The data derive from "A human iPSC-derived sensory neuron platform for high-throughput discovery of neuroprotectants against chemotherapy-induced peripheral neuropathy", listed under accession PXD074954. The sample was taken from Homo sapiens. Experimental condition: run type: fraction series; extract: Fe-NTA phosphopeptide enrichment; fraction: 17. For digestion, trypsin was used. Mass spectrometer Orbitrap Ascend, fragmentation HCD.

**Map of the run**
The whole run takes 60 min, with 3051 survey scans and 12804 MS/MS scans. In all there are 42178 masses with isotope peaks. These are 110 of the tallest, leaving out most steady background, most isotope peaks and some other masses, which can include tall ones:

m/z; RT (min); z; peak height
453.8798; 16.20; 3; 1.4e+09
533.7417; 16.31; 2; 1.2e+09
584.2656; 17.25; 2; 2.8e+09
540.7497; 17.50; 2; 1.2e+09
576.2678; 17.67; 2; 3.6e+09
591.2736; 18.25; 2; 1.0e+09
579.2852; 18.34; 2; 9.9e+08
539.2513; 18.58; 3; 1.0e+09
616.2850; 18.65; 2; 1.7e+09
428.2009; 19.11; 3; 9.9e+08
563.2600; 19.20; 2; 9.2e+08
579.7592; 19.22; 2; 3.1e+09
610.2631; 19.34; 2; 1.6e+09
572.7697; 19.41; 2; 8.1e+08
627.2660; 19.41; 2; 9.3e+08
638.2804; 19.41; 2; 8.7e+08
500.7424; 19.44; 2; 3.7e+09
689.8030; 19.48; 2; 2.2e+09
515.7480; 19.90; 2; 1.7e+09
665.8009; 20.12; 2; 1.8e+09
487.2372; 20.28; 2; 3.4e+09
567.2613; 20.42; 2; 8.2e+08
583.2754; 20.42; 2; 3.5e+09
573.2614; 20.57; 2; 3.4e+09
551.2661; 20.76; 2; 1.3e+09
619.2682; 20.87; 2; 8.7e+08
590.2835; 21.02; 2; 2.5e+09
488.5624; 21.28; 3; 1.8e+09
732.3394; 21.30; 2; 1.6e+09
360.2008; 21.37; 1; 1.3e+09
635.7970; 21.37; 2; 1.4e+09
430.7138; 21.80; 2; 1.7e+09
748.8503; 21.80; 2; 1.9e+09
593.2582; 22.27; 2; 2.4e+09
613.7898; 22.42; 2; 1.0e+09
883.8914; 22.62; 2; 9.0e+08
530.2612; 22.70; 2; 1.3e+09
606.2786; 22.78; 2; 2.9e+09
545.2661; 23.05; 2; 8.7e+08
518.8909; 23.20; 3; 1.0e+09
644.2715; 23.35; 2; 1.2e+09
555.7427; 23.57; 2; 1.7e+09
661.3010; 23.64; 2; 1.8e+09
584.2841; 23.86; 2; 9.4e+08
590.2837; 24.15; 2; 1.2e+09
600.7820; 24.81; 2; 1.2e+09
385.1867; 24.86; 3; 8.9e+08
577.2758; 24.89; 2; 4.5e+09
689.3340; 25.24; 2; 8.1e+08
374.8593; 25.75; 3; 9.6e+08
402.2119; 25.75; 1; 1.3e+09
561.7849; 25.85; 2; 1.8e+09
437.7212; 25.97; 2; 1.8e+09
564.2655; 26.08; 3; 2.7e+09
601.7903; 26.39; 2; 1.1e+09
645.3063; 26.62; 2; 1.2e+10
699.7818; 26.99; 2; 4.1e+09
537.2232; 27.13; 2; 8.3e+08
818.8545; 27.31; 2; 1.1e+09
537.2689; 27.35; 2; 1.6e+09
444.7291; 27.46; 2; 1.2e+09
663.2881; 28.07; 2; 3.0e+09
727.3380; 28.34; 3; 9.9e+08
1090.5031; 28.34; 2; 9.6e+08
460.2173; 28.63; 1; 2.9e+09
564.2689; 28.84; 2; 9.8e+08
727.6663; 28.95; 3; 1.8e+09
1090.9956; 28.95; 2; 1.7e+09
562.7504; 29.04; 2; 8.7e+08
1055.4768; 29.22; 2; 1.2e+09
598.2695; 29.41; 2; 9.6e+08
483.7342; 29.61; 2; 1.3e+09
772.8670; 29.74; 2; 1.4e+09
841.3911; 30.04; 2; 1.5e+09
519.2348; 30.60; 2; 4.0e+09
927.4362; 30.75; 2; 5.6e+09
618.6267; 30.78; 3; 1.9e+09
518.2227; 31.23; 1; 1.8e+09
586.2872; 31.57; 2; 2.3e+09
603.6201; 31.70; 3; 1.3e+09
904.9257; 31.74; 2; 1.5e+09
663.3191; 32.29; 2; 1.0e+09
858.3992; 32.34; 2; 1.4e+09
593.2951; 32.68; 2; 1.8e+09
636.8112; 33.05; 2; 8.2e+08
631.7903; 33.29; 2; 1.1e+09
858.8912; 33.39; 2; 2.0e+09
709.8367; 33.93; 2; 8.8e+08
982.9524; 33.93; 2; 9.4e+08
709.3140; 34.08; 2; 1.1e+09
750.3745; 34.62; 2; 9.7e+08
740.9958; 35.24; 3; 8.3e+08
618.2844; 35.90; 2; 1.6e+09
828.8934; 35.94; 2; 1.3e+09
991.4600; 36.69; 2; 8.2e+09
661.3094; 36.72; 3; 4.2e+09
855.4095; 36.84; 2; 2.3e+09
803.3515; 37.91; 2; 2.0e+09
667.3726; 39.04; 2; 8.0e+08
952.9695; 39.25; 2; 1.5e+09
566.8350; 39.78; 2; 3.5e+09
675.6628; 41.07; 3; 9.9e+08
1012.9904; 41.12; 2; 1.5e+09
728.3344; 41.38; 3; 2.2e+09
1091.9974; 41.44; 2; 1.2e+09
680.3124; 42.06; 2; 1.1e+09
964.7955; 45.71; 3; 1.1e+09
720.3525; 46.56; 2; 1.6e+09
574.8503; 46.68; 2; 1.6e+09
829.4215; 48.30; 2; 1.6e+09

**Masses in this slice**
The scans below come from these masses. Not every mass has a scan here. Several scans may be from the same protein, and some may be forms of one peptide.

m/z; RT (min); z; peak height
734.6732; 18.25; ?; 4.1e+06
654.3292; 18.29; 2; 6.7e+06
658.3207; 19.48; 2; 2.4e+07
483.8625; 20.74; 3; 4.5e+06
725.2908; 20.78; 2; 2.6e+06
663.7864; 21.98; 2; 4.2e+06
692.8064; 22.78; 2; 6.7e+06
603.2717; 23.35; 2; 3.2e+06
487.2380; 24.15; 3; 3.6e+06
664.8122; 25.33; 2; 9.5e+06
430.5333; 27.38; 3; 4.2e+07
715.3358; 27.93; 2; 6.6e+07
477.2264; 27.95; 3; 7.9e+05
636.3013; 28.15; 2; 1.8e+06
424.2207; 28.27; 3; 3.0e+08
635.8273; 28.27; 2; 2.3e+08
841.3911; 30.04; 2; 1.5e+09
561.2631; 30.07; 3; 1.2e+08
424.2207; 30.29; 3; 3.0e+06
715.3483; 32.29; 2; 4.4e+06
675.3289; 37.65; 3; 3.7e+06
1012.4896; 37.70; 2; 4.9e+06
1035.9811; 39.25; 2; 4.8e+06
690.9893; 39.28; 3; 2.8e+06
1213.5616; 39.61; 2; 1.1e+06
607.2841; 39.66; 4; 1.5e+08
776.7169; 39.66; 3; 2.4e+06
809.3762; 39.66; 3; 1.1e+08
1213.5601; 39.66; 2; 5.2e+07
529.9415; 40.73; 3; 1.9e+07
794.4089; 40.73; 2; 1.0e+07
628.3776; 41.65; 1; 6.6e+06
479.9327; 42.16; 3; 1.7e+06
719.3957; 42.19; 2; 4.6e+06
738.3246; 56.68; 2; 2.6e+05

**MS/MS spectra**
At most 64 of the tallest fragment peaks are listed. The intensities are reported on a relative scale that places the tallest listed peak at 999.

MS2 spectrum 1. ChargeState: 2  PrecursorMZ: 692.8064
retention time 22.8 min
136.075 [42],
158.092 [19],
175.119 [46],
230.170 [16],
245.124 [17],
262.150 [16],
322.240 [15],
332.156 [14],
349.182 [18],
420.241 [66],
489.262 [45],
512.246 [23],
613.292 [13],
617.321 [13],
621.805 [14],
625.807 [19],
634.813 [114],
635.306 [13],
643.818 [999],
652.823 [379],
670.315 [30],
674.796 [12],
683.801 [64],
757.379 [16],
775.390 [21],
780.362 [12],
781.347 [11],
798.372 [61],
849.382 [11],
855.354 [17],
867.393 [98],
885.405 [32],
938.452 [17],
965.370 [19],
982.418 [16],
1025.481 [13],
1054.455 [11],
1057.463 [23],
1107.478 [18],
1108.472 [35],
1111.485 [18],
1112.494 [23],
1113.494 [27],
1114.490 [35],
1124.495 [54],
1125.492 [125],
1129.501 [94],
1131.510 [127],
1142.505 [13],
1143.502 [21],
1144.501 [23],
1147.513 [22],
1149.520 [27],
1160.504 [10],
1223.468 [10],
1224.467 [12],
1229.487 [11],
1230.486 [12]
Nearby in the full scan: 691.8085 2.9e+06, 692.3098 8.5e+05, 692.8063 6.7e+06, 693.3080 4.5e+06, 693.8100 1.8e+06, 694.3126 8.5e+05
Sequence: (tmtpro)-DS(ph)QGTYSSR 0.99
Protein: 182 kDa tankyrase-1-binding protein (TNKS1BP1, Q9C0C2)
Fragment assignments: {"643.818": "precursor-H3PO4++", "867.393": "y(8)-H3PO4", "420.241": "b(1)", "683.801": "precursor-H2O++", "798.372": "y(7)", "175.119": "y(1)", "489.262": "b(2)-H3PO4", "136.075": "imm Y", "670.315": "y(6)", "512.246": "y(4)", "775.390": "b(5)-H3PO4", "158.092": "y(1)-NH3", "965.370": "y(8)", "349.182": "y(3)", "938.452": "b(6)-H3PO4", "245.124": "y(2)-NH3", "855.354": "b(5)-H2O", "262.150": "y(2)", "332.156": "y(3)-NH3", "1025.481": "b(7)-H3PO4", "617.321": "b(3)-H3PO4", "613.292": "y(5)", "780.362": "y(7)-H2O", "781.347": "y(7)-NH3"}

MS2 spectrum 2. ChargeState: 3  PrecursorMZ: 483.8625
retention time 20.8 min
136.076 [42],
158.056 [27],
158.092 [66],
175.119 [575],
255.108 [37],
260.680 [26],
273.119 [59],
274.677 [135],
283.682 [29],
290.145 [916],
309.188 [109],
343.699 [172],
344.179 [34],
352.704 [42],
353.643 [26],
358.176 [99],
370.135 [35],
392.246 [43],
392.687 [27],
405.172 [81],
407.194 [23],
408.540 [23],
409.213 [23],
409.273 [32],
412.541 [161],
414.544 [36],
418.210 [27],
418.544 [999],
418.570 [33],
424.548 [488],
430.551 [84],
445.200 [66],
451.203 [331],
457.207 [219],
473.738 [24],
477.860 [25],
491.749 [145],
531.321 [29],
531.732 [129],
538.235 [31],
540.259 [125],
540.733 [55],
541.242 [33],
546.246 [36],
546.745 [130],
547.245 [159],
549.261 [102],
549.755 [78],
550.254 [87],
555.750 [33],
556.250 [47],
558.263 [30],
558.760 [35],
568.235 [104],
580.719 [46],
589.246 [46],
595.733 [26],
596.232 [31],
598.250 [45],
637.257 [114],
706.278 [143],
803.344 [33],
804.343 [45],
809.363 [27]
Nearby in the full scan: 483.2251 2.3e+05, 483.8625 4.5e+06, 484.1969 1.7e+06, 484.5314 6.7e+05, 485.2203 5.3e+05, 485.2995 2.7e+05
Sequence: (tmtpro)-SRS(ph)S(ph)YDDR 0.99
Protein: Dual specificity protein kinase CLK2 (CLK2, P49760)
Fragment assignments: {"290.145": "y(2)", "175.119": "y(1)", "451.203": "precursor-H3PO4+++", "274.677": "b(2)++", "531.732": "b(6)-H3PO4++", "637.257": "y(5)-H3PO4", "309.188": "b(3)-H3PO4++", "568.235": "y(4)", "358.176": "b(3)++", "405.172": "y(3)", "158.092": "y(1)-NH3", "273.119": "y(2)-NH3", "589.246": "b(7)-H3PO4++", "580.719": "b(6)++", "392.246": "b(1)", "136.076": "imm Y", "531.321": "b(2)-NH3", "392.687": "b(4)-H3PO4++", "477.860": "precursor-H2O+++"}

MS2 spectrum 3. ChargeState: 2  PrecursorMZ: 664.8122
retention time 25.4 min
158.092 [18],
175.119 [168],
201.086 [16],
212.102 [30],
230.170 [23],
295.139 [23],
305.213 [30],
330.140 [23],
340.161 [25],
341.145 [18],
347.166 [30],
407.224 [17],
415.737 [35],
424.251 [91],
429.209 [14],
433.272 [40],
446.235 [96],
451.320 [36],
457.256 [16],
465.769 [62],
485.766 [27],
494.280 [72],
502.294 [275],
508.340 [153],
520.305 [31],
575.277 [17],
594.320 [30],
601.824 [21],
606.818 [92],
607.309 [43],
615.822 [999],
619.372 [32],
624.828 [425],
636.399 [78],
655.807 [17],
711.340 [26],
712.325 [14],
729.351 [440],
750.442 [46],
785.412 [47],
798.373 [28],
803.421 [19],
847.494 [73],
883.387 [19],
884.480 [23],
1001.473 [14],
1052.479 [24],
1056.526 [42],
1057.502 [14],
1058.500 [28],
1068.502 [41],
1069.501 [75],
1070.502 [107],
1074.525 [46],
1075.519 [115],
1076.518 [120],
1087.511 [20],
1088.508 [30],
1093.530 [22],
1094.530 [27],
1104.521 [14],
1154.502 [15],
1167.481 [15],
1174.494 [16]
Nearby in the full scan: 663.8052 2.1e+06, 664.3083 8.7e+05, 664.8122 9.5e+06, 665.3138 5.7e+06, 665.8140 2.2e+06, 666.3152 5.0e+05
Sequence: (tmtpro)-QS(ph)PGEVGDR 0.99
Protein: Phostensin (PPP1R18, Q6NYC8)
Fragment assignments: {"615.822": "precursor-H3PO4++", "729.351": "y(7)", "502.294": "b(2)-H3PO4", "175.119": "y(1)", "446.235": "y(4)", "785.412": "b(5)-H3PO4", "1056.526": "b(8)-H3PO4", "433.272": "b(1)", "347.166": "y(3)", "305.213": "cleaved tag", "798.373": "y(8)-H3PO4", "711.340": "y(7)-H2O", "330.140": "y(3)-NH3", "884.480": "b(6)-H3PO4", "883.387": "b(5)", "158.092": "y(1)-NH3", "575.277": "y(5)", "655.807": "precursor-H2O++", "1154.502": "b(8)", "712.325": "y(7)-NH3", "429.209": "y(4)-NH3"}

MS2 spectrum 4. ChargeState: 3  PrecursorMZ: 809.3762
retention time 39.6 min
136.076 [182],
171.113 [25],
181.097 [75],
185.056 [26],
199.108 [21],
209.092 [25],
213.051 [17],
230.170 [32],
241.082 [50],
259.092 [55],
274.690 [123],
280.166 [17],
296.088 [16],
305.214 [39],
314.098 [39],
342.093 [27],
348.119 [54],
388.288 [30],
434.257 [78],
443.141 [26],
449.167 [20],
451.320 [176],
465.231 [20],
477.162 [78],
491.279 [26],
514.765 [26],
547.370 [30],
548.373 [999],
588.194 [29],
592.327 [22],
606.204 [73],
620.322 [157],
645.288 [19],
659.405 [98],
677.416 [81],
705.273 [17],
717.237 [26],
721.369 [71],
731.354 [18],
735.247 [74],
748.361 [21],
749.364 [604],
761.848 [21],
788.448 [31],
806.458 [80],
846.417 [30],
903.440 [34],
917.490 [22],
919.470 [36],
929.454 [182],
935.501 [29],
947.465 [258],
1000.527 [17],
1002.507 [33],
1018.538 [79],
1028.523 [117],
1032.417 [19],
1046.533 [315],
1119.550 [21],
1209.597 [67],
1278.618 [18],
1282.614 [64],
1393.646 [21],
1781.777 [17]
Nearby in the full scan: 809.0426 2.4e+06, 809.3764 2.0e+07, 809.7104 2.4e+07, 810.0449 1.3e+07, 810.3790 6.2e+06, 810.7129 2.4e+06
Sequence: (tmtpro)-EGEEPTVYS(ph)DEEEPK(tmtpro) 0.99
Protein: Membrane-associated progesterone receptor component 1 (PGRMC1, O00264)
Fragment assignments: {"548.373": "y(2)", "749.364": "b(4)", "1046.533": "b(7)", "947.465": "b(6)", "136.076": "imm Y", "929.454": "b(6)-H2O", "451.320": "y(1)", "620.322": "b(3)", "274.690": "y(2)++", "1028.523": "b(7)-H2O", "659.405": "y(3)-H2O", "677.416": "y(3)", "806.458": "y(4)", "1018.538": "a(7)", "434.257": "b(1)", "181.097": "internal PT-H2O", "721.369": "a(4)", "1209.597": "b(8)", "1282.614": "y(8)-H3PO4", "259.092": "internal EE", "241.082": "internal EE-H2O", "305.214": "cleaved tag", "919.470": "a(6)", "788.448": "y(4)-H2O", "846.417": "b(5)", "935.501": "y(5)", "491.279": "b(2)", "171.113": "internal PT-CO", "592.327": "a(3)", "917.490": "y(5)-H2O", "199.108": "internal PT", "1119.550": "y(7)-H3PO4", "1393.646": "b(10)-H3PO4", "1278.618": "b(9)-H3PO4", "731.354": "b(4)-H2O"}

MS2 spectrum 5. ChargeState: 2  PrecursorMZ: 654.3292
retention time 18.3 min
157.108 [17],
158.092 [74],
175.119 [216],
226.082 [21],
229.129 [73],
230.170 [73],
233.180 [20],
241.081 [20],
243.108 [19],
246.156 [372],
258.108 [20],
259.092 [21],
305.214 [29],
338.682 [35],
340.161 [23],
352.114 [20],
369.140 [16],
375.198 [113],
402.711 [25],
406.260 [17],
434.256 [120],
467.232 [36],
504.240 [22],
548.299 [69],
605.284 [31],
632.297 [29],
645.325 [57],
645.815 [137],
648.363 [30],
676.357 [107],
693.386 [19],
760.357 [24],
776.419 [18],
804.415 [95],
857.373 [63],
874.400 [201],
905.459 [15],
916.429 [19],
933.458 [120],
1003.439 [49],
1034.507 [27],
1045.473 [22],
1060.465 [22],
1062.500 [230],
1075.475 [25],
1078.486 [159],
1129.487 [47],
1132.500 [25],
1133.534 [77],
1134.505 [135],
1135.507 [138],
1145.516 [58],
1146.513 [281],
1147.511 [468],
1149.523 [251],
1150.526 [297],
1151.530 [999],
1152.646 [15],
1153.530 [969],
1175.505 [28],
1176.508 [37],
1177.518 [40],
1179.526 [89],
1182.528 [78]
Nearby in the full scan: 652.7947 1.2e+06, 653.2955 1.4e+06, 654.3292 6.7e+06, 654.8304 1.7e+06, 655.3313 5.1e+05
Sequence: (tmtpro)-ENQQEEAR 0.99
Protein: 4-aminobutyrate aminotransferase, mitochondrial (ABAT, P80404)
Fragment assignments: {"246.156": "y(2)", "1062.500": "b(6)", "175.119": "y(1)", "874.400": "y(7)", "645.815": "precursor-NH3++", "933.458": "b(5)", "434.256": "b(1)", "375.198": "y(3)", "676.357": "b(3)", "804.415": "b(4)", "1133.534": "b(7)", "158.092": "y(1)-NH3", "229.129": "y(2)-NH3", "548.299": "b(2)", "857.373": "y(7)-NH3", "645.325": "precursor-H2O++", "648.363": "a(3)", "305.214": "cleaved tag", "632.297": "y(5)", "1034.507": "a(6)", "760.357": "y(6)", "1045.473": "b(6)-NH3", "504.240": "y(4)", "916.429": "b(5)-NH3", "776.419": "a(4)", "406.260": "a(1)", "157.108": "y(1)-H2O", "905.459": "a(5)"}

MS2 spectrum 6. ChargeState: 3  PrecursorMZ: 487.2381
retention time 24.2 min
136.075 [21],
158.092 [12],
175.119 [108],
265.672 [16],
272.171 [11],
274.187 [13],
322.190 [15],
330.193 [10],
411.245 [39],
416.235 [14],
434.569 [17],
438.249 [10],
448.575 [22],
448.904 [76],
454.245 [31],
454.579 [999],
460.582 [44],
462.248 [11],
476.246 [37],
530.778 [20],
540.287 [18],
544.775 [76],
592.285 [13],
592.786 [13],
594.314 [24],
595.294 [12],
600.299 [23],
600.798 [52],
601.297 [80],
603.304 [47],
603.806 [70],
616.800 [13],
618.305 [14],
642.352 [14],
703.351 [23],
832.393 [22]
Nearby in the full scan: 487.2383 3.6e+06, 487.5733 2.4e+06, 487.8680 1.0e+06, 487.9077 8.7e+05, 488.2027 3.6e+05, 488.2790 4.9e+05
Sequence: (tmtpro)-S(ph)REYEHVR 0.99
Protein: Serine/threonine-protein kinase 10 (STK10, O94804)
Fragment assignments: {"454.579": "precursor-H3PO4+++", "175.119": "y(1)", "544.775": "b(6)-H3PO4++", "411.245": "y(3)", "476.246": "b(5)-H3PO4++", "594.314": "b(7)-H3PO4++", "703.351": "y(5)", "832.393": "y(6)", "136.075": "imm Y", "540.287": "y(4)", "265.672": "b(2)-H3PO4++", "274.187": "y(2)", "158.092": "y(1)-NH3", "330.193": "b(3)-H3PO4++"}

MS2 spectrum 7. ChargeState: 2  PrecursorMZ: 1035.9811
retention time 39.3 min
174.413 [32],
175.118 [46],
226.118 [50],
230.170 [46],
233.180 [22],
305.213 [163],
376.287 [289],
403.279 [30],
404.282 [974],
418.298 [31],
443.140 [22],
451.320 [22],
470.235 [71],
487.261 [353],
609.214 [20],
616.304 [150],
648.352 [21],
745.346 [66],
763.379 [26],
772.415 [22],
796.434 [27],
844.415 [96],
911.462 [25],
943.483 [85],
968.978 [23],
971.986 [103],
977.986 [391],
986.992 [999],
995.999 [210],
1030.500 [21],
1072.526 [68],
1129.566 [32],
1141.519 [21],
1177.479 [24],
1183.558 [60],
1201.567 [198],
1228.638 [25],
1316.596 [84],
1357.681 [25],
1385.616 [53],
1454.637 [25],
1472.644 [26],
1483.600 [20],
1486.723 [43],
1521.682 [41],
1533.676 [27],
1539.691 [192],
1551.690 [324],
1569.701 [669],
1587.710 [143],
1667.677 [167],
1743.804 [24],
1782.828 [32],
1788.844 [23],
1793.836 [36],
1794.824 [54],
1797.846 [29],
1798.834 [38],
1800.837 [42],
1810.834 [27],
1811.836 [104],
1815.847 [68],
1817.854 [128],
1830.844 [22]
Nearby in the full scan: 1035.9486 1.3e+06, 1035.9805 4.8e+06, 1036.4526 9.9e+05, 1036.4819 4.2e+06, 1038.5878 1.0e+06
Sequence: (tmtpro)-VPSS(ph)DEEVVEEPQSR 0.95
Protein: 182 kDa tankyrase-1-binding protein (TNKS1BP1, Q9C0C2)
Fragment assignments: {"986.992": "precursor-H3PO4++", "404.282": "b(1)", "1569.701": "y(14)-H3PO4", "487.261": "y(4)", "376.287": "a(1)", "1201.567": "y(10)", "1667.677": "y(14)", "305.213": "cleaved tag", "616.304": "y(5)", "844.415": "y(7)", "943.483": "y(8)", "1316.596": "y(11)", "470.235": "y(4)-NH3", "1072.526": "y(9)", "745.346": "y(6)", "1183.558": "y(10)-H2O", "1385.616": "y(12)-H3PO4", "226.118": "internal PQ", "175.118": "y(1)", "1486.723": "b(11)-H3PO4", "1129.566": "b(8)-H3PO4", "1472.644": "y(13)-H3PO4", "1357.681": "b(10)-H3PO4", "1228.638": "b(9)-H3PO4", "772.415": "b(5)-H3PO4", "1030.500": "b(7)-H3PO4", "1483.600": "y(12)"}

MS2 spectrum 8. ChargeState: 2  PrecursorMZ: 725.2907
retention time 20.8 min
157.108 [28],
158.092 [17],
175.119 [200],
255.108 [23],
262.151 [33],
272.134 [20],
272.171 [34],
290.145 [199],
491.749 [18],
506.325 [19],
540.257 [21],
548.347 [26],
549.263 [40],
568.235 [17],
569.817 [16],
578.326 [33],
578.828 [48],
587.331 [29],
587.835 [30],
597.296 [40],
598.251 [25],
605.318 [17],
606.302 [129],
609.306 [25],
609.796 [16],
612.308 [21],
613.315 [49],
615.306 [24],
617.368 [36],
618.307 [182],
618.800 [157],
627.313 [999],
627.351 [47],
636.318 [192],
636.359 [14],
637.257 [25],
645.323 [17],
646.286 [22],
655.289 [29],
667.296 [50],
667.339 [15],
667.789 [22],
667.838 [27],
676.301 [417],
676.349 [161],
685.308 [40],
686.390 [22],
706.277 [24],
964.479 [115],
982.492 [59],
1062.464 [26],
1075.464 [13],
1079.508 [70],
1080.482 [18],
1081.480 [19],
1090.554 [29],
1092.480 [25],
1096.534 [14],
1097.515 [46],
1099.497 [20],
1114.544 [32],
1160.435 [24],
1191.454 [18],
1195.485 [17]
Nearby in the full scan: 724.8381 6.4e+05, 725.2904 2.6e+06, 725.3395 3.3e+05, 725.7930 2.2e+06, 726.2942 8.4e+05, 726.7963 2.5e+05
Same neutral mass as scan 2, in a different charge state and at about the same time. The peaks in common include that scan's y(1), y(2) and y(4).
Sequence: (tmtpro)-SRS(ph)S(ph)YDDR 0.85 / (tmtpro)-S(ph)RSS(ph)YDDR 0.15
Protein: Dual specificity protein kinase CLK2 (CLK2, P49760)
Fragment assignments for the first candidate: {"676.301": "precursor-H3PO4++", "175.119": "y(1)", "290.145": "y(2)", "617.368": "b(3)-H3PO4", "157.108": "y(1)-H2O", "1062.464": "b(6)-H3PO4", "548.347": "b(2)", "637.257": "y(5)-H3PO4", "1160.435": "b(6)", "272.134": "y(2)-H2O", "158.092": "y(1)-NH3", "568.235": "y(4)"}

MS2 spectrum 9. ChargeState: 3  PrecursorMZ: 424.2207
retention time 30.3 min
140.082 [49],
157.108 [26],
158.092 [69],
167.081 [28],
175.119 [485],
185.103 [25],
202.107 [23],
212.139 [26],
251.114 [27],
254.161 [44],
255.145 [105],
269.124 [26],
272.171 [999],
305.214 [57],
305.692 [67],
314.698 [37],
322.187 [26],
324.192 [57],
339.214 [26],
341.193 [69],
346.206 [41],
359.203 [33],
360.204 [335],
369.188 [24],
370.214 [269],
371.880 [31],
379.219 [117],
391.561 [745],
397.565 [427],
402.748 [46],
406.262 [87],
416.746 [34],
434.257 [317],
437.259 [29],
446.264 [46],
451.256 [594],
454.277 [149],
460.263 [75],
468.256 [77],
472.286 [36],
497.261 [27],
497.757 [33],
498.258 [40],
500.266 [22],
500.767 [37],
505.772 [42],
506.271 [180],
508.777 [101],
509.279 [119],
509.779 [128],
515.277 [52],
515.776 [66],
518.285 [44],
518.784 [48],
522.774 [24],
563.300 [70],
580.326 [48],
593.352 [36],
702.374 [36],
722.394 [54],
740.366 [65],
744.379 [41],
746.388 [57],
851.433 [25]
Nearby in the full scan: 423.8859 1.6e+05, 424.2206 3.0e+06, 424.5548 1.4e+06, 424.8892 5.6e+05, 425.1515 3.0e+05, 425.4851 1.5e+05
Sequence: (tmtpro)-EERLS(ph)PR 0.99
Protein: Phostensin (PPP1R18, Q6NYC8)
Fragment assignments: {"272.171": "y(2)", "391.561": "precursor-H3PO4+++", "451.256": "b(5)-H3PO4++", "175.119": "y(1)", "360.204": "b(3)++", "434.257": "b(1)", "370.214": "y(6)-H3PO4++", "454.277": "y(4)-H3PO4", "255.145": "y(2)-NH3", "406.262": "a(1)", "563.300": "b(2)", "158.092": "y(1)-NH3", "341.193": "y(3)-H3PO4", "305.692": "y(5)-H3PO4++", "305.214": "cleaved tag", "254.161": "y(2)-H2O", "702.374": "b(3)-NH3", "416.746": "b(4)++", "157.108": "y(1)-H2O"}

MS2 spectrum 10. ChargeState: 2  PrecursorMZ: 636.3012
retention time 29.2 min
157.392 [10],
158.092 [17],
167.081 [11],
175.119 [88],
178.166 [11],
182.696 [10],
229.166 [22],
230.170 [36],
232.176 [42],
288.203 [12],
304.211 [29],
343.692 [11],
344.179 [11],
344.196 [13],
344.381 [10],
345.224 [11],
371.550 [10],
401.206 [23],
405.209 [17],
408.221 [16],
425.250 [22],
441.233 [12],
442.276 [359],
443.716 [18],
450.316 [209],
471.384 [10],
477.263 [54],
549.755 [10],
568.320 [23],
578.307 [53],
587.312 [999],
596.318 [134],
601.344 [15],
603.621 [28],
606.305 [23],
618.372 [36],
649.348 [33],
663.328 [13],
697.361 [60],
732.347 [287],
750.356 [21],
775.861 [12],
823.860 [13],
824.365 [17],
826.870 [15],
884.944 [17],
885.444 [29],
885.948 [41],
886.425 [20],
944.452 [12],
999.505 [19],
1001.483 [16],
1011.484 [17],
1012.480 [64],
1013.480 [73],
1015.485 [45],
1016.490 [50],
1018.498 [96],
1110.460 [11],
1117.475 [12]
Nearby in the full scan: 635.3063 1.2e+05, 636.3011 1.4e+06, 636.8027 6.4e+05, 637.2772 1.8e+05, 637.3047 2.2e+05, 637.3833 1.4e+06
Sequence: (tmtpro)-GDEGS(ph)PGIR 0.99
Protein: Collagen alpha-2(IX) chain (COL9A2, Q14055)
Fragment assignments: {"587.312": "precursor-H3PO4++", "442.276": "y(4)", "732.347": "b(5)-H3PO4", "175.119": "y(1)", "697.361": "y(7)-H3PO4", "477.263": "b(2)", "578.307": "a(3)", "568.320": "y(6)-H3PO4", "606.305": "b(3)", "425.250": "y(4)-NH3", "886.425": "b(7)-H3PO4", "999.505": "b(8)-H3PO4", "158.092": "y(1)-NH3", "663.328": "b(4)", "288.203": "y(2)", "345.224": "y(3)"}

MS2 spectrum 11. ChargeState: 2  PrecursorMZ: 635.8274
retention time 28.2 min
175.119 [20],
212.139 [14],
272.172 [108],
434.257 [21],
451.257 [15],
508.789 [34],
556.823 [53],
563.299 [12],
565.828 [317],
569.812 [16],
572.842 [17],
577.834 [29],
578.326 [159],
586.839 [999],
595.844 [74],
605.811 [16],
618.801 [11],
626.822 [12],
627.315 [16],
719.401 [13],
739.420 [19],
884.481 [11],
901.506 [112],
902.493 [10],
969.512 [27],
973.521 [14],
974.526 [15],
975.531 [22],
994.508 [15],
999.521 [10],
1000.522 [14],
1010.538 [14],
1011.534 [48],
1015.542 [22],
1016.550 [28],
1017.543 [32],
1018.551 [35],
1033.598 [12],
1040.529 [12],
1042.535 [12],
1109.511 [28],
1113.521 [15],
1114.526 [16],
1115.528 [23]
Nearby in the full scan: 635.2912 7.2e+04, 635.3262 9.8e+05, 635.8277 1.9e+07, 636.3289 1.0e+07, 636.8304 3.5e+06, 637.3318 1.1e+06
The same neutral mass as scan 9, at another charge, but 2 min earlier. Shared peaks include scan 9's b(1), b(2), y(1) and y(2).
Sequence: (tmtpro)-EERLS(ph)PR 0.99
Protein: Phostensin (PPP1R18, Q6NYC8)
Fragment assignments: {"586.839": "precursor-H3PO4++", "901.506": "b(5)-H3PO4", "272.172": "y(2)", "434.257": "b(1)", "175.119": "y(1)", "739.420": "y(6)-H3PO4", "627.315": "precursor-NH3++", "451.257": "b(5)-H3PO4++", "719.401": "b(3)", "626.822": "precursor-H2O++", "563.299": "b(2)"}

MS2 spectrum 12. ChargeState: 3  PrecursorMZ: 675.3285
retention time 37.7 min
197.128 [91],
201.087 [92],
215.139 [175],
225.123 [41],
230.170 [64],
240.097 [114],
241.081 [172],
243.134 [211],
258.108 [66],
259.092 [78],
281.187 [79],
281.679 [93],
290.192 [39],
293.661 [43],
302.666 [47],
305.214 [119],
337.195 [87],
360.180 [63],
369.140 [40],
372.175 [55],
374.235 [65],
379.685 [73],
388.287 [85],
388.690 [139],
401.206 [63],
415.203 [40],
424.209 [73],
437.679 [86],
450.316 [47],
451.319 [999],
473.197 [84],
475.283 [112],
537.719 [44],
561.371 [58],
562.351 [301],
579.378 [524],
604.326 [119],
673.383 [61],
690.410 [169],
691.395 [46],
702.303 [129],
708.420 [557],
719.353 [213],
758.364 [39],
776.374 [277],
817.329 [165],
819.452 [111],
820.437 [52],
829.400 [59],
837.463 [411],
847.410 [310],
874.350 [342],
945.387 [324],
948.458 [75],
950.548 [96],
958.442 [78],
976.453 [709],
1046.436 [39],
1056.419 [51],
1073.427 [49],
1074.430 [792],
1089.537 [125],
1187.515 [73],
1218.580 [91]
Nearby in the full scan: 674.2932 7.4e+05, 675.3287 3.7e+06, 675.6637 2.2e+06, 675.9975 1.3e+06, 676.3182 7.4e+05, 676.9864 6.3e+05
Sequence: (tmtpro)-S(ph)TEDGAELEEQK(tmtpro) 0.95
Protein: Protein AHNAK2 (AHNAK2, Q8IVF2)
Fragment assignments: {"451.319": "y(1)", "1074.430": "b(7)", "976.453": "b(7)-H3PO4", "708.420": "y(3)", "579.378": "y(2)", "837.463": "y(4)", "874.350": "b(5)", "945.387": "b(6)", "847.410": "b(6)-H3PO4", "562.351": "y(2)-NH3", "776.374": "b(5)-H3PO4", "719.353": "b(4)-H3PO4", "243.134": "internal EL", "215.139": "internal EL-CO", "241.081": "internal EE-H2O", "690.410": "y(3)-H2O", "817.329": "b(4)", "702.303": "b(3)", "1089.537": "b(8)-H3PO4", "305.214": "cleaved tag", "604.326": "y(8)++", "240.097": "internal EQ-H2O", "475.283": "b(2)-H3PO4", "819.452": "y(4)-H2O", "950.548": "y(5)", "281.679": "y(2)-NH3++", "201.087": "internal AE", "1218.580": "b(9)-H3PO4", "259.092": "internal EE", "1187.515": "b(8)", "258.108": "internal EQ", "561.371": "y(2)-H2O", "372.175": "internal ELE", "820.437": "y(4)-NH3", "1056.419": "b(7)-H2O", "691.395": "y(3)-NH3", "225.123": "internal EL-H2O", "1046.436": "a(7)", "290.192": "y(2)++"}

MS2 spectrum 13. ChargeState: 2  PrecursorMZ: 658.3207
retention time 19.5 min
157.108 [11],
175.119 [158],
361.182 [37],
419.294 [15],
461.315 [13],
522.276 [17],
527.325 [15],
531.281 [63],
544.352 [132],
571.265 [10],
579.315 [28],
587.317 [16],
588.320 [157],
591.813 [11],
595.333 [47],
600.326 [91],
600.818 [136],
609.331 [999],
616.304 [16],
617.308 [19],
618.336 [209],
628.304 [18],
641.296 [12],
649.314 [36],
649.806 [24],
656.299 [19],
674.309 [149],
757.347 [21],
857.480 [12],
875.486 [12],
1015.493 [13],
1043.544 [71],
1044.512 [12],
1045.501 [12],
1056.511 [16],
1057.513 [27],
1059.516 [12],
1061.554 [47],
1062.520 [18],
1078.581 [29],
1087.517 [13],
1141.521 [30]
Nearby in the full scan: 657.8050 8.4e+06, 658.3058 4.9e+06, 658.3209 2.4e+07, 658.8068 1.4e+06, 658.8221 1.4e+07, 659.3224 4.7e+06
Sequence: (tmtpro)-RT(ph)PSEADR 0.98
Protein: Protein numb homolog (NUMB, P49757)
Fragment assignments: {"609.331": "precursor-H3PO4++", "175.119": "y(1)", "674.309": "y(6)", "544.352": "b(2)-H3PO4", "1043.544": "b(7)-H3PO4", "361.182": "y(3)", "649.314": "precursor-H2O++", "1141.521": "b(7)", "649.806": "precursor-NH3++", "757.347": "y(7)-H3PO4", "656.299": "y(6)-H2O", "522.276": "b(7)-H3PO4++", "461.315": "b(1)", "857.480": "b(5)-H3PO4", "157.108": "y(1)-H2O", "571.265": "b(7)++"}

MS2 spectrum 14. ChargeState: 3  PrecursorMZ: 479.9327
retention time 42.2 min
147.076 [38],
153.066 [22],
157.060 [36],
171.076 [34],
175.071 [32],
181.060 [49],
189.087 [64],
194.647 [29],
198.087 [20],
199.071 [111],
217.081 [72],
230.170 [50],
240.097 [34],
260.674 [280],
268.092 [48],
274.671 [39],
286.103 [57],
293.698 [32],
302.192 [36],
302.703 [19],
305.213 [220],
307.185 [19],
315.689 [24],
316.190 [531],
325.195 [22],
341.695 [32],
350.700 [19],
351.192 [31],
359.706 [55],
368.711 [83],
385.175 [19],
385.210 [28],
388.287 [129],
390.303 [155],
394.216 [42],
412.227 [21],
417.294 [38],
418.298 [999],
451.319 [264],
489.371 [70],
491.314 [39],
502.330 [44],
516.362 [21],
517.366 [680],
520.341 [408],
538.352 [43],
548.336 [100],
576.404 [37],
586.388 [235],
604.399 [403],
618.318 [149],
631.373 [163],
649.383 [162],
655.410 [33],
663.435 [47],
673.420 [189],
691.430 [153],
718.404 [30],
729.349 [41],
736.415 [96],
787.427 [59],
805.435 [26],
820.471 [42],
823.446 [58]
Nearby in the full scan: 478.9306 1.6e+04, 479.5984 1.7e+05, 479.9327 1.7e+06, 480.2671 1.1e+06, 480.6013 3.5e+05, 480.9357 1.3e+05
Sequence: (tmtpro)-LVSSES(ph)K(tmtpro) 0.99
Protein: Wolframin (WFS1, O76024)
Fragment assignments: {"418.298": "b(1)", "517.366": "b(2)", "520.341": "y(2)-H3PO4", "604.399": "b(3)", "260.674": "y(2)-H3PO4++", "451.319": "y(1)", "586.388": "b(3)-H2O", "305.213": "cleaved tag", "673.420": "b(4)-H2O", "649.383": "y(3)-H3PO4", "390.303": "a(1)", "691.430": "b(4)", "618.318": "y(2)", "199.071": "internal SE-H2O", "736.415": "y(4)-H3PO4", "368.711": "y(4)-H3PO4++", "217.081": "internal SE", "489.371": "a(2)", "189.087": "internal SE-CO", "823.446": "y(5)-H3PO4", "663.435": "a(4)", "820.471": "b(5)", "729.349": "y(3)-H2O", "147.076": "internal SS-CO", "576.404": "a(3)", "157.060": "internal SS-H2O", "175.071": "internal SS", "325.195": "y(3)-H3PO4++", "412.227": "y(5)-H3PO4++"}

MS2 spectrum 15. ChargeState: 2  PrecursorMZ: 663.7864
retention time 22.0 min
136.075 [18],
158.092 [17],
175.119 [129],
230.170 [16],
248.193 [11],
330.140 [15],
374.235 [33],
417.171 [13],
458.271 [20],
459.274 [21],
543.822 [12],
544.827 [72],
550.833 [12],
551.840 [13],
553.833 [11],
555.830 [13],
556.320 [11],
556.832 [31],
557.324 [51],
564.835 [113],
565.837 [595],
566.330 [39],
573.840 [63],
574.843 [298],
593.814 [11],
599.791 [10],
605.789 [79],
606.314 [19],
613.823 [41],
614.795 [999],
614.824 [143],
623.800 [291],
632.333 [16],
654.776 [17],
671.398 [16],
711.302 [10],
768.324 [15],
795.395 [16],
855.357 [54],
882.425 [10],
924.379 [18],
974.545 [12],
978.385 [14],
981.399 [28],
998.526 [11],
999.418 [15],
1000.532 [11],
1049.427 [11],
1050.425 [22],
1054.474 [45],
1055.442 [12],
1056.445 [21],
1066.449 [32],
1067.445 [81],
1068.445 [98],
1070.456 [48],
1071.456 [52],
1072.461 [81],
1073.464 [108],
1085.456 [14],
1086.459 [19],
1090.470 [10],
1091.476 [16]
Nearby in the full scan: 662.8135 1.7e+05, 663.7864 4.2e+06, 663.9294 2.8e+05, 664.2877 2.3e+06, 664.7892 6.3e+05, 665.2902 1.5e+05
Sequence: (tmtpro)-S(ph)SGGGYSGDR 0.98
Protein: TATA-binding protein-associated factor 2N (TAF15, Q92804)
Fragment assignments: {"614.795": "precursor-H3PO4++", "175.119": "y(1)", "855.357": "y(9)", "1054.474": "b(9)-H3PO4", "136.075": "imm Y", "158.092": "y(1)-NH3", "654.776": "precursor-H2O++", "795.395": "b(6)-H3PO4", "632.333": "b(5)-H3PO4", "330.140": "y(3)-NH3", "768.324": "y(8)", "417.171": "y(4)-NH3", "882.425": "b(7)-H3PO4", "711.302": "y(7)"}

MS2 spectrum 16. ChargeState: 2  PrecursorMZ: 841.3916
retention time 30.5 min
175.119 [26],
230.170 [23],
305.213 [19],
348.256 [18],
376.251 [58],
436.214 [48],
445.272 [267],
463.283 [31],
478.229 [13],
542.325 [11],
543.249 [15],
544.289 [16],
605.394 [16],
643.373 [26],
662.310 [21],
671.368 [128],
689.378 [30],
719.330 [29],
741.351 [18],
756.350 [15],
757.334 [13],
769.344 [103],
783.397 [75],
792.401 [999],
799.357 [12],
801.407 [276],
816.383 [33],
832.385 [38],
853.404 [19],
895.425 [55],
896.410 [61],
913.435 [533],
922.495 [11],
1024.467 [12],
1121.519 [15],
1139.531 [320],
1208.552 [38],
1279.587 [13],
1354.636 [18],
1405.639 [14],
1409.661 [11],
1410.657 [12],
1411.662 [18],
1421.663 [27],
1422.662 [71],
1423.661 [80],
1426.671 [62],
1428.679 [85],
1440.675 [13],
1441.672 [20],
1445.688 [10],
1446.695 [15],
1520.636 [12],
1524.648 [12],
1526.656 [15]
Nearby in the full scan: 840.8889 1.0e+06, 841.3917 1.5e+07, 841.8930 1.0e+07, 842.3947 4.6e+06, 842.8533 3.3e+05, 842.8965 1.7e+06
Sequence: (tmtpro)-AS(ph)PEPPGPESSSR 0.99
Protein: 182 kDa tankyrase-1-binding protein (TNKS1BP1, Q9C0C2)
Fragment assignments: {"792.401": "precursor-H3PO4++", "913.435": "y(9)", "1139.531": "y(11)", "445.272": "b(2)-H3PO4", "671.368": "b(4)-H3PO4", "769.344": "b(4)", "896.410": "y(9)-NH3", "376.251": "b(1)", "895.425": "y(9)-H2O", "436.214": "y(4)", "832.385": "precursor-H2O++", "1208.552": "y(12)-H3PO4", "816.383": "y(8)", "719.330": "y(7)", "175.119": "y(1)", "662.310": "y(6)", "305.213": "cleaved tag", "741.351": "a(4)", "348.256": "a(1)", "1121.519": "y(11)-H2O", "543.249": "b(2)", "478.229": "internal PEPPG", "799.357": "y(8)-NH3", "1024.467": "y(10)-H2O", "542.325": "b(3)-H3PO4", "922.495": "b(7)-H3PO4"}

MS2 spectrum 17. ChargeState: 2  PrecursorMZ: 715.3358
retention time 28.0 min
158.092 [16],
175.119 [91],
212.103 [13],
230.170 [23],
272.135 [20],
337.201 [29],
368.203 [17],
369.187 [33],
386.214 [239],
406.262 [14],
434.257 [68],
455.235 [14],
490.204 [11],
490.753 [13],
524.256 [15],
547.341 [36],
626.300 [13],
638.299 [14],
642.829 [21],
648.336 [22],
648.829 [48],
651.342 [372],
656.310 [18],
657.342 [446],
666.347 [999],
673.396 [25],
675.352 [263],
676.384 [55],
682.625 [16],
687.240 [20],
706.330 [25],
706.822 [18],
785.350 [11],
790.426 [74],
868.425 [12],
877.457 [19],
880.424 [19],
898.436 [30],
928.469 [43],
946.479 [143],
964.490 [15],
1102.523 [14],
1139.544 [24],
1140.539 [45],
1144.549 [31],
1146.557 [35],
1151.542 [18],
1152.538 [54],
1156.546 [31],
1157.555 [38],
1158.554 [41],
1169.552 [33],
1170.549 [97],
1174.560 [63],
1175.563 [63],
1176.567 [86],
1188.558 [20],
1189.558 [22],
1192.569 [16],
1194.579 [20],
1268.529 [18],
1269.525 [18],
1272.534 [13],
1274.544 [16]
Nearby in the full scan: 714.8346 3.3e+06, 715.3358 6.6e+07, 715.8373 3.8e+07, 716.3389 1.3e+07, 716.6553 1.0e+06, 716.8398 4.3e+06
Sequence: (tmtpro)-EIENSS(ph)PNR 0.99
Protein: Terminal uridylyltransferase 4 (TUT4, Q5TAX3)
Fragment assignments: {"666.347": "precursor-H3PO4++", "386.214": "y(3)", "946.479": "b(6)-H3PO4", "175.119": "y(1)", "790.426": "b(4)", "434.257": "b(1)", "676.384": "b(3)", "547.341": "b(2)", "369.187": "y(3)-NH3", "898.436": "y(8)-H3PO4", "706.330": "precursor-H2O++", "272.135": "y(2)-NH3", "877.457": "b(5)", "656.310": "y(6)-H3PO4", "706.822": "precursor-NH3++", "368.203": "y(3)-H2O", "158.092": "y(1)-NH3", "406.262": "a(1)", "455.235": "y(4)-H3PO4", "212.103": "internal PN", "785.350": "y(7)-H3PO4"}

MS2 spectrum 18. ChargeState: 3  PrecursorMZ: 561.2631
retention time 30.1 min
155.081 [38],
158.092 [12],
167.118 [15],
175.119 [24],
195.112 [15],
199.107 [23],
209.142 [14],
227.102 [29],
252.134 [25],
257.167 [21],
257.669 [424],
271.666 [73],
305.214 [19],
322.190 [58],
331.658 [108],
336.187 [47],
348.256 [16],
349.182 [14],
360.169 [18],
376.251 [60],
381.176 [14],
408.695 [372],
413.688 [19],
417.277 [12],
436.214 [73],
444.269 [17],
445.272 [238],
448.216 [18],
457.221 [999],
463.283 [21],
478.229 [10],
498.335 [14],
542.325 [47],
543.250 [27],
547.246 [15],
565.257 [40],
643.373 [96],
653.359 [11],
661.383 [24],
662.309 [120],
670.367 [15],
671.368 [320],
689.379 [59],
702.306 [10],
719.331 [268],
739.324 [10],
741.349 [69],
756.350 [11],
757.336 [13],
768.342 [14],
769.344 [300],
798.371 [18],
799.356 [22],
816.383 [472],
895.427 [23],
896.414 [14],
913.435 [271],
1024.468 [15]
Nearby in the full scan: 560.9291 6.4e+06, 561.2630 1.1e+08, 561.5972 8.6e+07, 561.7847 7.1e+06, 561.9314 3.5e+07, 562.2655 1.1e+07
The same neutral mass as scan 16, at another charge and at about the same time. The peaks in common include that scan's b(2), b(4), y(1), y(4), y(6), y(7), y(8) and y(9).
Sequence: (tmtpro)-AS(ph)PEPPGPESSSR 0.99
Protein: 182 kDa tankyrase-1-binding protein (TNKS1BP1, Q9C0C2)
Fragment assignments: {"457.221": "y(9)++", "816.383": "y(8)", "408.695": "y(8)++", "671.368": "b(4)-H3PO4", "769.344": "b(4)", "913.435": "y(9)", "719.331": "y(7)", "445.272": "b(2)-H3PO4", "662.309": "y(6)", "331.658": "y(6)++", "436.214": "y(4)", "741.349": "a(4)", "376.251": "b(1)", "542.325": "b(3)-H3PO4", "565.257": "y(5)", "155.081": "internal PG", "227.102": "internal PE", "543.250": "b(2)", "252.134": "internal PPG", "175.119": "y(1)", "895.427": "y(9)-H2O", "199.107": "internal PE-CO", "799.356": "y(8)-NH3", "305.214": "cleaved tag", "360.169": "y(7)++", "448.216": "y(9)-H2O++", "798.371": "y(8)-H2O", "348.256": "a(1)", "1024.468": "y(10)-H2O", "195.112": "internal PP", "167.118": "internal PP-CO", "547.246": "y(5)-H2O", "896.414": "y(9)-NH3", "381.176": "internal EPPG", "349.182": "y(3)", "158.092": "y(1)-NH3", "702.306": "y(7)-NH3", "478.229": "internal PEPPG"}

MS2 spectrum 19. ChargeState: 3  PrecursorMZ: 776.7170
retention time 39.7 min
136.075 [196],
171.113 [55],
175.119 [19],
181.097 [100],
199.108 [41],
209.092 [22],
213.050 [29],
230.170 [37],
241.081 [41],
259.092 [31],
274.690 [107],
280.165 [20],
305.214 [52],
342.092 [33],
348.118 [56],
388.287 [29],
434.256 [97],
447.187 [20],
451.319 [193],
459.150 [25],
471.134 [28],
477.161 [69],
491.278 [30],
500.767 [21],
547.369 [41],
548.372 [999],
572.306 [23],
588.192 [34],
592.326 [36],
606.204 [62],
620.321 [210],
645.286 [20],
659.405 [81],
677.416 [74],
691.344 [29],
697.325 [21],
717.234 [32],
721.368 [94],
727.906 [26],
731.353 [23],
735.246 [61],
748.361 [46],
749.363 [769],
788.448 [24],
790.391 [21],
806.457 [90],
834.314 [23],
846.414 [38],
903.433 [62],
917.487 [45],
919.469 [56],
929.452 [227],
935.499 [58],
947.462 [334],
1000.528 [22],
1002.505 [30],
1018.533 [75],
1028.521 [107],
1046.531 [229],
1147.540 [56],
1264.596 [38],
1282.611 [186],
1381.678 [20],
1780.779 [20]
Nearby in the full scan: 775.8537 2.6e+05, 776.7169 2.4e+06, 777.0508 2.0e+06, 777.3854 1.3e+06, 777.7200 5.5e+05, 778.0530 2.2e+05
Relative to scan 4, this peptide measures about 97.98 Da lighter. Shared peaks include scan 4's b(6), b(7), y(1), y(2), y(2)++, y(3), y(4) and y(5).
Sequence: (tmtpro)-EGEEPTVYS(-h2o)DEEEPK(tmtpro) 0.80 / (tmtpro)-EGEEPTVYSD(-h2o)EEEPK(tmtpro) 0.05
Protein: Membrane-associated progesterone receptor component 1 (PGRMC1, O00264)
Fragment assignments for the first candidate: {"548.372": "y(2)", "749.363": "b(4)", "947.462": "b(6)", "1046.531": "b(7)", "929.452": "b(6)-H2O", "620.321": "b(3)", "136.075": "imm Y", "451.319": "y(1)", "1282.611": "y(8)", "274.690": "y(2)++", "1028.521": "b(7)-H2O", "181.097": "internal PT-H2O", "434.256": "b(1)", "721.368": "a(4)", "806.457": "y(4)", "659.405": "y(3)-H2O", "1018.533": "a(7)", "677.416": "y(3)", "477.161": "internal YS(-h2o)DE", "935.499": "y(5)", "919.469": "a(6)", "348.118": "internal YS(-h2o)D", "171.113": "internal PT-CO", "305.214": "cleaved tag", "917.487": "y(5)-H2O", "199.108": "internal PT", "241.081": "internal EE-H2O", "1264.596": "y(8)-H2O", "846.414": "b(5)", "592.326": "a(3)", "259.092": "internal EE", "491.278": "b(2)", "691.344": "y(9)++", "788.448": "y(4)-H2O", "731.353": "b(4)-H2O", "790.391": "y(11)++", "1381.678": "y(9)", "447.187": "internal VYS(-h2o)D", "645.286": "internal PTVYS(-h2o)D", "1780.779": "b(13)"}

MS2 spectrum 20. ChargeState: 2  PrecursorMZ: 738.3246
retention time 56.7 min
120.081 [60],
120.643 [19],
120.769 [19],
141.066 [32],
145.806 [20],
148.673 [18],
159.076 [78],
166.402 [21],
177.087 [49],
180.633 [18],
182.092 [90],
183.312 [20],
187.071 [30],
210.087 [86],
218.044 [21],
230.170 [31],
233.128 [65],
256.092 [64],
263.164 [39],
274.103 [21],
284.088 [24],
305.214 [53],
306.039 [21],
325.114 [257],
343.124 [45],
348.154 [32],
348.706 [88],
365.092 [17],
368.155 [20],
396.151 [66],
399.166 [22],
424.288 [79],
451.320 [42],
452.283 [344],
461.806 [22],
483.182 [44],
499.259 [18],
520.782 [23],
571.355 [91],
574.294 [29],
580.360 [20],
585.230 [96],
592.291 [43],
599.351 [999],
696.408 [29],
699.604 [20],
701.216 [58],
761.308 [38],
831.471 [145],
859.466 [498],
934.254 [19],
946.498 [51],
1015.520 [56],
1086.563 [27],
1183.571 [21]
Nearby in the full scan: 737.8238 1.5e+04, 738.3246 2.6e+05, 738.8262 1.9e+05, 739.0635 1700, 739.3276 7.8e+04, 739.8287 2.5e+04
Sequence: (tmtpro)-FFPYSS(ph)ADAS 0.95
Protein: Serine/threonine-protein kinase 10 (STK10, O94804)
Fragment assignments: {"599.351": "b(2)", "859.466": "b(4)", "452.283": "b(1)", "831.471": "a(4)", "571.355": "a(2)", "424.288": "a(1)", "159.076": "y(2)-H2O", "120.081": "imm F", "701.216": "internal PYSS(ph)AD", "1015.520": "b(6)-H3PO4", "305.214": "cleaved tag", "946.498": "b(5)", "177.087": "y(2)", "348.154": "internal PYS", "187.071": "internal AD", "696.408": "b(3)", "1086.563": "b(7)-H3PO4", "274.103": "y(3)-H2O"}

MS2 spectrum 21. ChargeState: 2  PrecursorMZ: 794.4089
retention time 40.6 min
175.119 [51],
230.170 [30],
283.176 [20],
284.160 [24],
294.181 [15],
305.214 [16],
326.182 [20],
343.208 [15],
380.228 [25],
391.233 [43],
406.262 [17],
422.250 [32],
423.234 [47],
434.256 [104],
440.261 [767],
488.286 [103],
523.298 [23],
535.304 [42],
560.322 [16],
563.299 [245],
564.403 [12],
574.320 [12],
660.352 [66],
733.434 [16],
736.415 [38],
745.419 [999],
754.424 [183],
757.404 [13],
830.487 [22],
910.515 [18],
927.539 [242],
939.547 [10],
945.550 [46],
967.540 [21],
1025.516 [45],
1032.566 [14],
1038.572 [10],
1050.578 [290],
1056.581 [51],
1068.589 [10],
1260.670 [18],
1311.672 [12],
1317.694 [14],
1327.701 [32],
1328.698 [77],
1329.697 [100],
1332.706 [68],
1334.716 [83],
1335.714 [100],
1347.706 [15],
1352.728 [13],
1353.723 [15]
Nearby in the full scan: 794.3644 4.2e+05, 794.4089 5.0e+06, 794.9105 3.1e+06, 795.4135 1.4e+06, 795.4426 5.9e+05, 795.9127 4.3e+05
Sequence: (tmtpro)-EEPPPLT(ph)PPAR 0.99
Protein: 182 kDa tankyrase-1-binding protein (TNKS1BP1, Q9C0C2)
Fragment assignments: {"745.419": "precursor-H3PO4++", "440.261": "y(4)", "1050.578": "b(7)-H3PO4", "563.299": "b(2)", "927.539": "y(9)-H3PO4", "434.256": "b(1)", "660.352": "b(3)", "175.119": "y(1)", "1056.581": "y(10)-H3PO4", "423.234": "y(4)-NH3", "1025.516": "y(9)", "535.304": "a(2)", "422.250": "y(4)-H2O", "523.298": "y(5)-H3PO4", "830.487": "y(8)-H3PO4", "967.540": "b(6)", "326.182": "y(3)-NH3", "406.262": "a(1)", "733.434": "y(7)-H3PO4", "305.214": "cleaved tag", "343.208": "y(3)", "757.404": "b(4)", "939.547": "a(6)"}

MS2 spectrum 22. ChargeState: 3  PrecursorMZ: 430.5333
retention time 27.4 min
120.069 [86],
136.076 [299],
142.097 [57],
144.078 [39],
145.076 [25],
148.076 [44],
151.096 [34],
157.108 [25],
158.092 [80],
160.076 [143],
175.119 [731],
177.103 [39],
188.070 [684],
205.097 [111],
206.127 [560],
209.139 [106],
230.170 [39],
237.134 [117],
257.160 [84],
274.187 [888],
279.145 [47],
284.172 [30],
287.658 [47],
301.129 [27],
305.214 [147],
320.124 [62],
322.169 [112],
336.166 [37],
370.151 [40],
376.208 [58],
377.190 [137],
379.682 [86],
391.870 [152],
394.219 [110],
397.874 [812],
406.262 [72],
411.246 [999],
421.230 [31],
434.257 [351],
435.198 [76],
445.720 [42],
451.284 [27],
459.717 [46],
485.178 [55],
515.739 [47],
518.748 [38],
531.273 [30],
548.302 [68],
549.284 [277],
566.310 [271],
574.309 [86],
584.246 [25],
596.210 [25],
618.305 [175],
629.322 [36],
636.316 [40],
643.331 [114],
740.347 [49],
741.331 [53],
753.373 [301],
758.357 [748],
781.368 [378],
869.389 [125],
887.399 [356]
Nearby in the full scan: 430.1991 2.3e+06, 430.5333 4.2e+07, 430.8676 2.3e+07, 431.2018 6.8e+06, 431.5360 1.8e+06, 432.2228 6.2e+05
Sequence: (tmtpro)-EDS(ph)YHVR 0.99
Protein: Dual specificity protein kinase CLK2 (CLK2, P49760)
Fragment assignments: {"411.246": "y(3)", "274.187": "y(2)", "397.874": "precursor-H3PO4+++", "758.357": "y(6)-H3PO4", "175.119": "y(1)", "206.127": "y(3)++", "781.368": "b(4)-H3PO4", "434.257": "b(1)", "136.076": "imm Y", "549.284": "b(2)", "618.305": "b(3)-H3PO4", "305.214": "cleaved tag", "237.134": "internal HV", "643.331": "y(5)-H3PO4", "322.169": "y(5)-H3PO4++", "394.219": "y(3)-NH3", "209.139": "internal HV-CO", "379.682": "y(6)-H3PO4++", "574.309": "y(4)", "257.160": "y(2)-NH3", "158.092": "y(1)-NH3", "406.262": "a(1)", "287.658": "y(4)++", "279.145": "y(4)-NH3++", "459.717": "b(5)-H3PO4++", "531.273": "b(2)-H2O", "301.129": "internal YH", "157.108": "y(1)-H2O"}

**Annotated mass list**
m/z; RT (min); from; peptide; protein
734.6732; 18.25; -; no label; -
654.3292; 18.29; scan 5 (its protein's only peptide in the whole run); (tmtpro)-ENQQEEAR; ABAT (rests on one peptide)
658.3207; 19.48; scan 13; (tmtpro)-RT(ph)PSEADR; NUMB
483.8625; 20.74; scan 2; (tmtpro)-SRS(ph)S(ph)YDDR; CLK2
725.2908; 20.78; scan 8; (tmtpro)-SRS(ph)S(ph)YDDR (site uncertain); CLK2
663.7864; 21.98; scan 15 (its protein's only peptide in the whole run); (tmtpro)-S(ph)SGGGYSGDR; TAF15 (rests on one peptide)
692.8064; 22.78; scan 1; (tmtpro)-DS(ph)QGTYSSR; TNKS1BP1
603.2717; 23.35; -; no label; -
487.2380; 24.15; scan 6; (tmtpro)-S(ph)REYEHVR; STK10
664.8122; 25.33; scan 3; (tmtpro)-QS(ph)PGEVGDR; PPP1R18
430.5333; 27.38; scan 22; (tmtpro)-EDS(ph)YHVR; CLK2
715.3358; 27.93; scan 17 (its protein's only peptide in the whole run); (tmtpro)-EIENSS(ph)PNR; TUT4 (rests on one peptide)
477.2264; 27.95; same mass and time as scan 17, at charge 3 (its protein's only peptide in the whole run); (tmtpro)-EIENSS(ph)PNR; TUT4 (rests on one peptide)
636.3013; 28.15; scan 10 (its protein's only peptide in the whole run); (tmtpro)-GDEGS(ph)PGIR; COL9A2 (rests on one peptide)
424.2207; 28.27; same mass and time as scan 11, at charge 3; (tmtpro)-EERLS(ph)PR; PPP1R18
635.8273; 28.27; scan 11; (tmtpro)-EERLS(ph)PR; PPP1R18
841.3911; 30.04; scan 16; (tmtpro)-AS(ph)PEPPGPESSSR; TNKS1BP1
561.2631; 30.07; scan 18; (tmtpro)-AS(ph)PEPPGPESSSR; TNKS1BP1
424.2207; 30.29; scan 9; (tmtpro)-EERLS(ph)PR; PPP1R18
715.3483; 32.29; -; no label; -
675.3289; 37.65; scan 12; (tmtpro)-S(ph)TEDGAELEEQK(tmtpro); AHNAK2
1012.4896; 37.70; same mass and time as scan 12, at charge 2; (tmtpro)-S(ph)TEDGAELEEQK(tmtpro); AHNAK2
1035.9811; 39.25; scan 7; (tmtpro)-VPSS(ph)DEEVVEEPQSR; TNKS1BP1
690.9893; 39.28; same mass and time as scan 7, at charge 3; (tmtpro)-VPSS(ph)DEEVVEEPQSR; TNKS1BP1
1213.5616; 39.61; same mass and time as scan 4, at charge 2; (tmtpro)-EGEEPTVYS(ph)DEEEPK(tmtpro); PGRMC1
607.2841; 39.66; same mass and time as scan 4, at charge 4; (tmtpro)-EGEEPTVYS(ph)DEEEPK(tmtpro); PGRMC1
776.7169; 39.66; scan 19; (tmtpro)-EGEEPTVYS(-h2o)DEEEPK(tmtpro) (site uncertain); PGRMC1
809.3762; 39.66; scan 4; (tmtpro)-EGEEPTVYS(ph)DEEEPK(tmtpro); PGRMC1
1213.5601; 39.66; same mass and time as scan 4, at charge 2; (tmtpro)-EGEEPTVYS(ph)DEEEPK(tmtpro); PGRMC1
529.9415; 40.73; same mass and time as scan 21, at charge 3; (tmtpro)-EEPPPLT(ph)PPAR; TNKS1BP1
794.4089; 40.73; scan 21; (tmtpro)-EEPPPLT(ph)PPAR; TNKS1BP1
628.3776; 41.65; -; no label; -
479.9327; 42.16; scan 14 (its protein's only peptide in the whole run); (tmtpro)-LVSSES(ph)K(tmtpro); WFS1 (rests on one peptide)
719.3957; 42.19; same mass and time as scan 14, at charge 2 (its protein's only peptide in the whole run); (tmtpro)-LVSSES(ph)K(tmtpro); WFS1 (rests on one peptide)
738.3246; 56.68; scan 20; (tmtpro)-FFPYSS(ph)ADAS; STK10

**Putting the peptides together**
- Scans 1, 7, 16, 18 and 21: 4 peptides of 182 kDa tankyrase-1-binding protein (TNKS1BP1, Q9C0C2). These scans cover residues 125-135, 671-683, 850-858 and 1618-1632 of its 1729 residues.
- Scans 2, 8 and 22: 2 peptides of Dual specificity protein kinase CLK2 (CLK2, P49760). These scans cover residues 48-62 of its 499 residues.
- Scans 3, 9 and 11: 2 peptides of Phostensin (PPP1R18, Q6NYC8). These scans cover residues 141-147 and 174-182 of its 613 residues.
- Scans 6 and 20: 2 peptides of Serine/threonine-protein kinase 10 (STK10, O94804). These scans cover residues 20-27 and 959-968 of its 968 residues.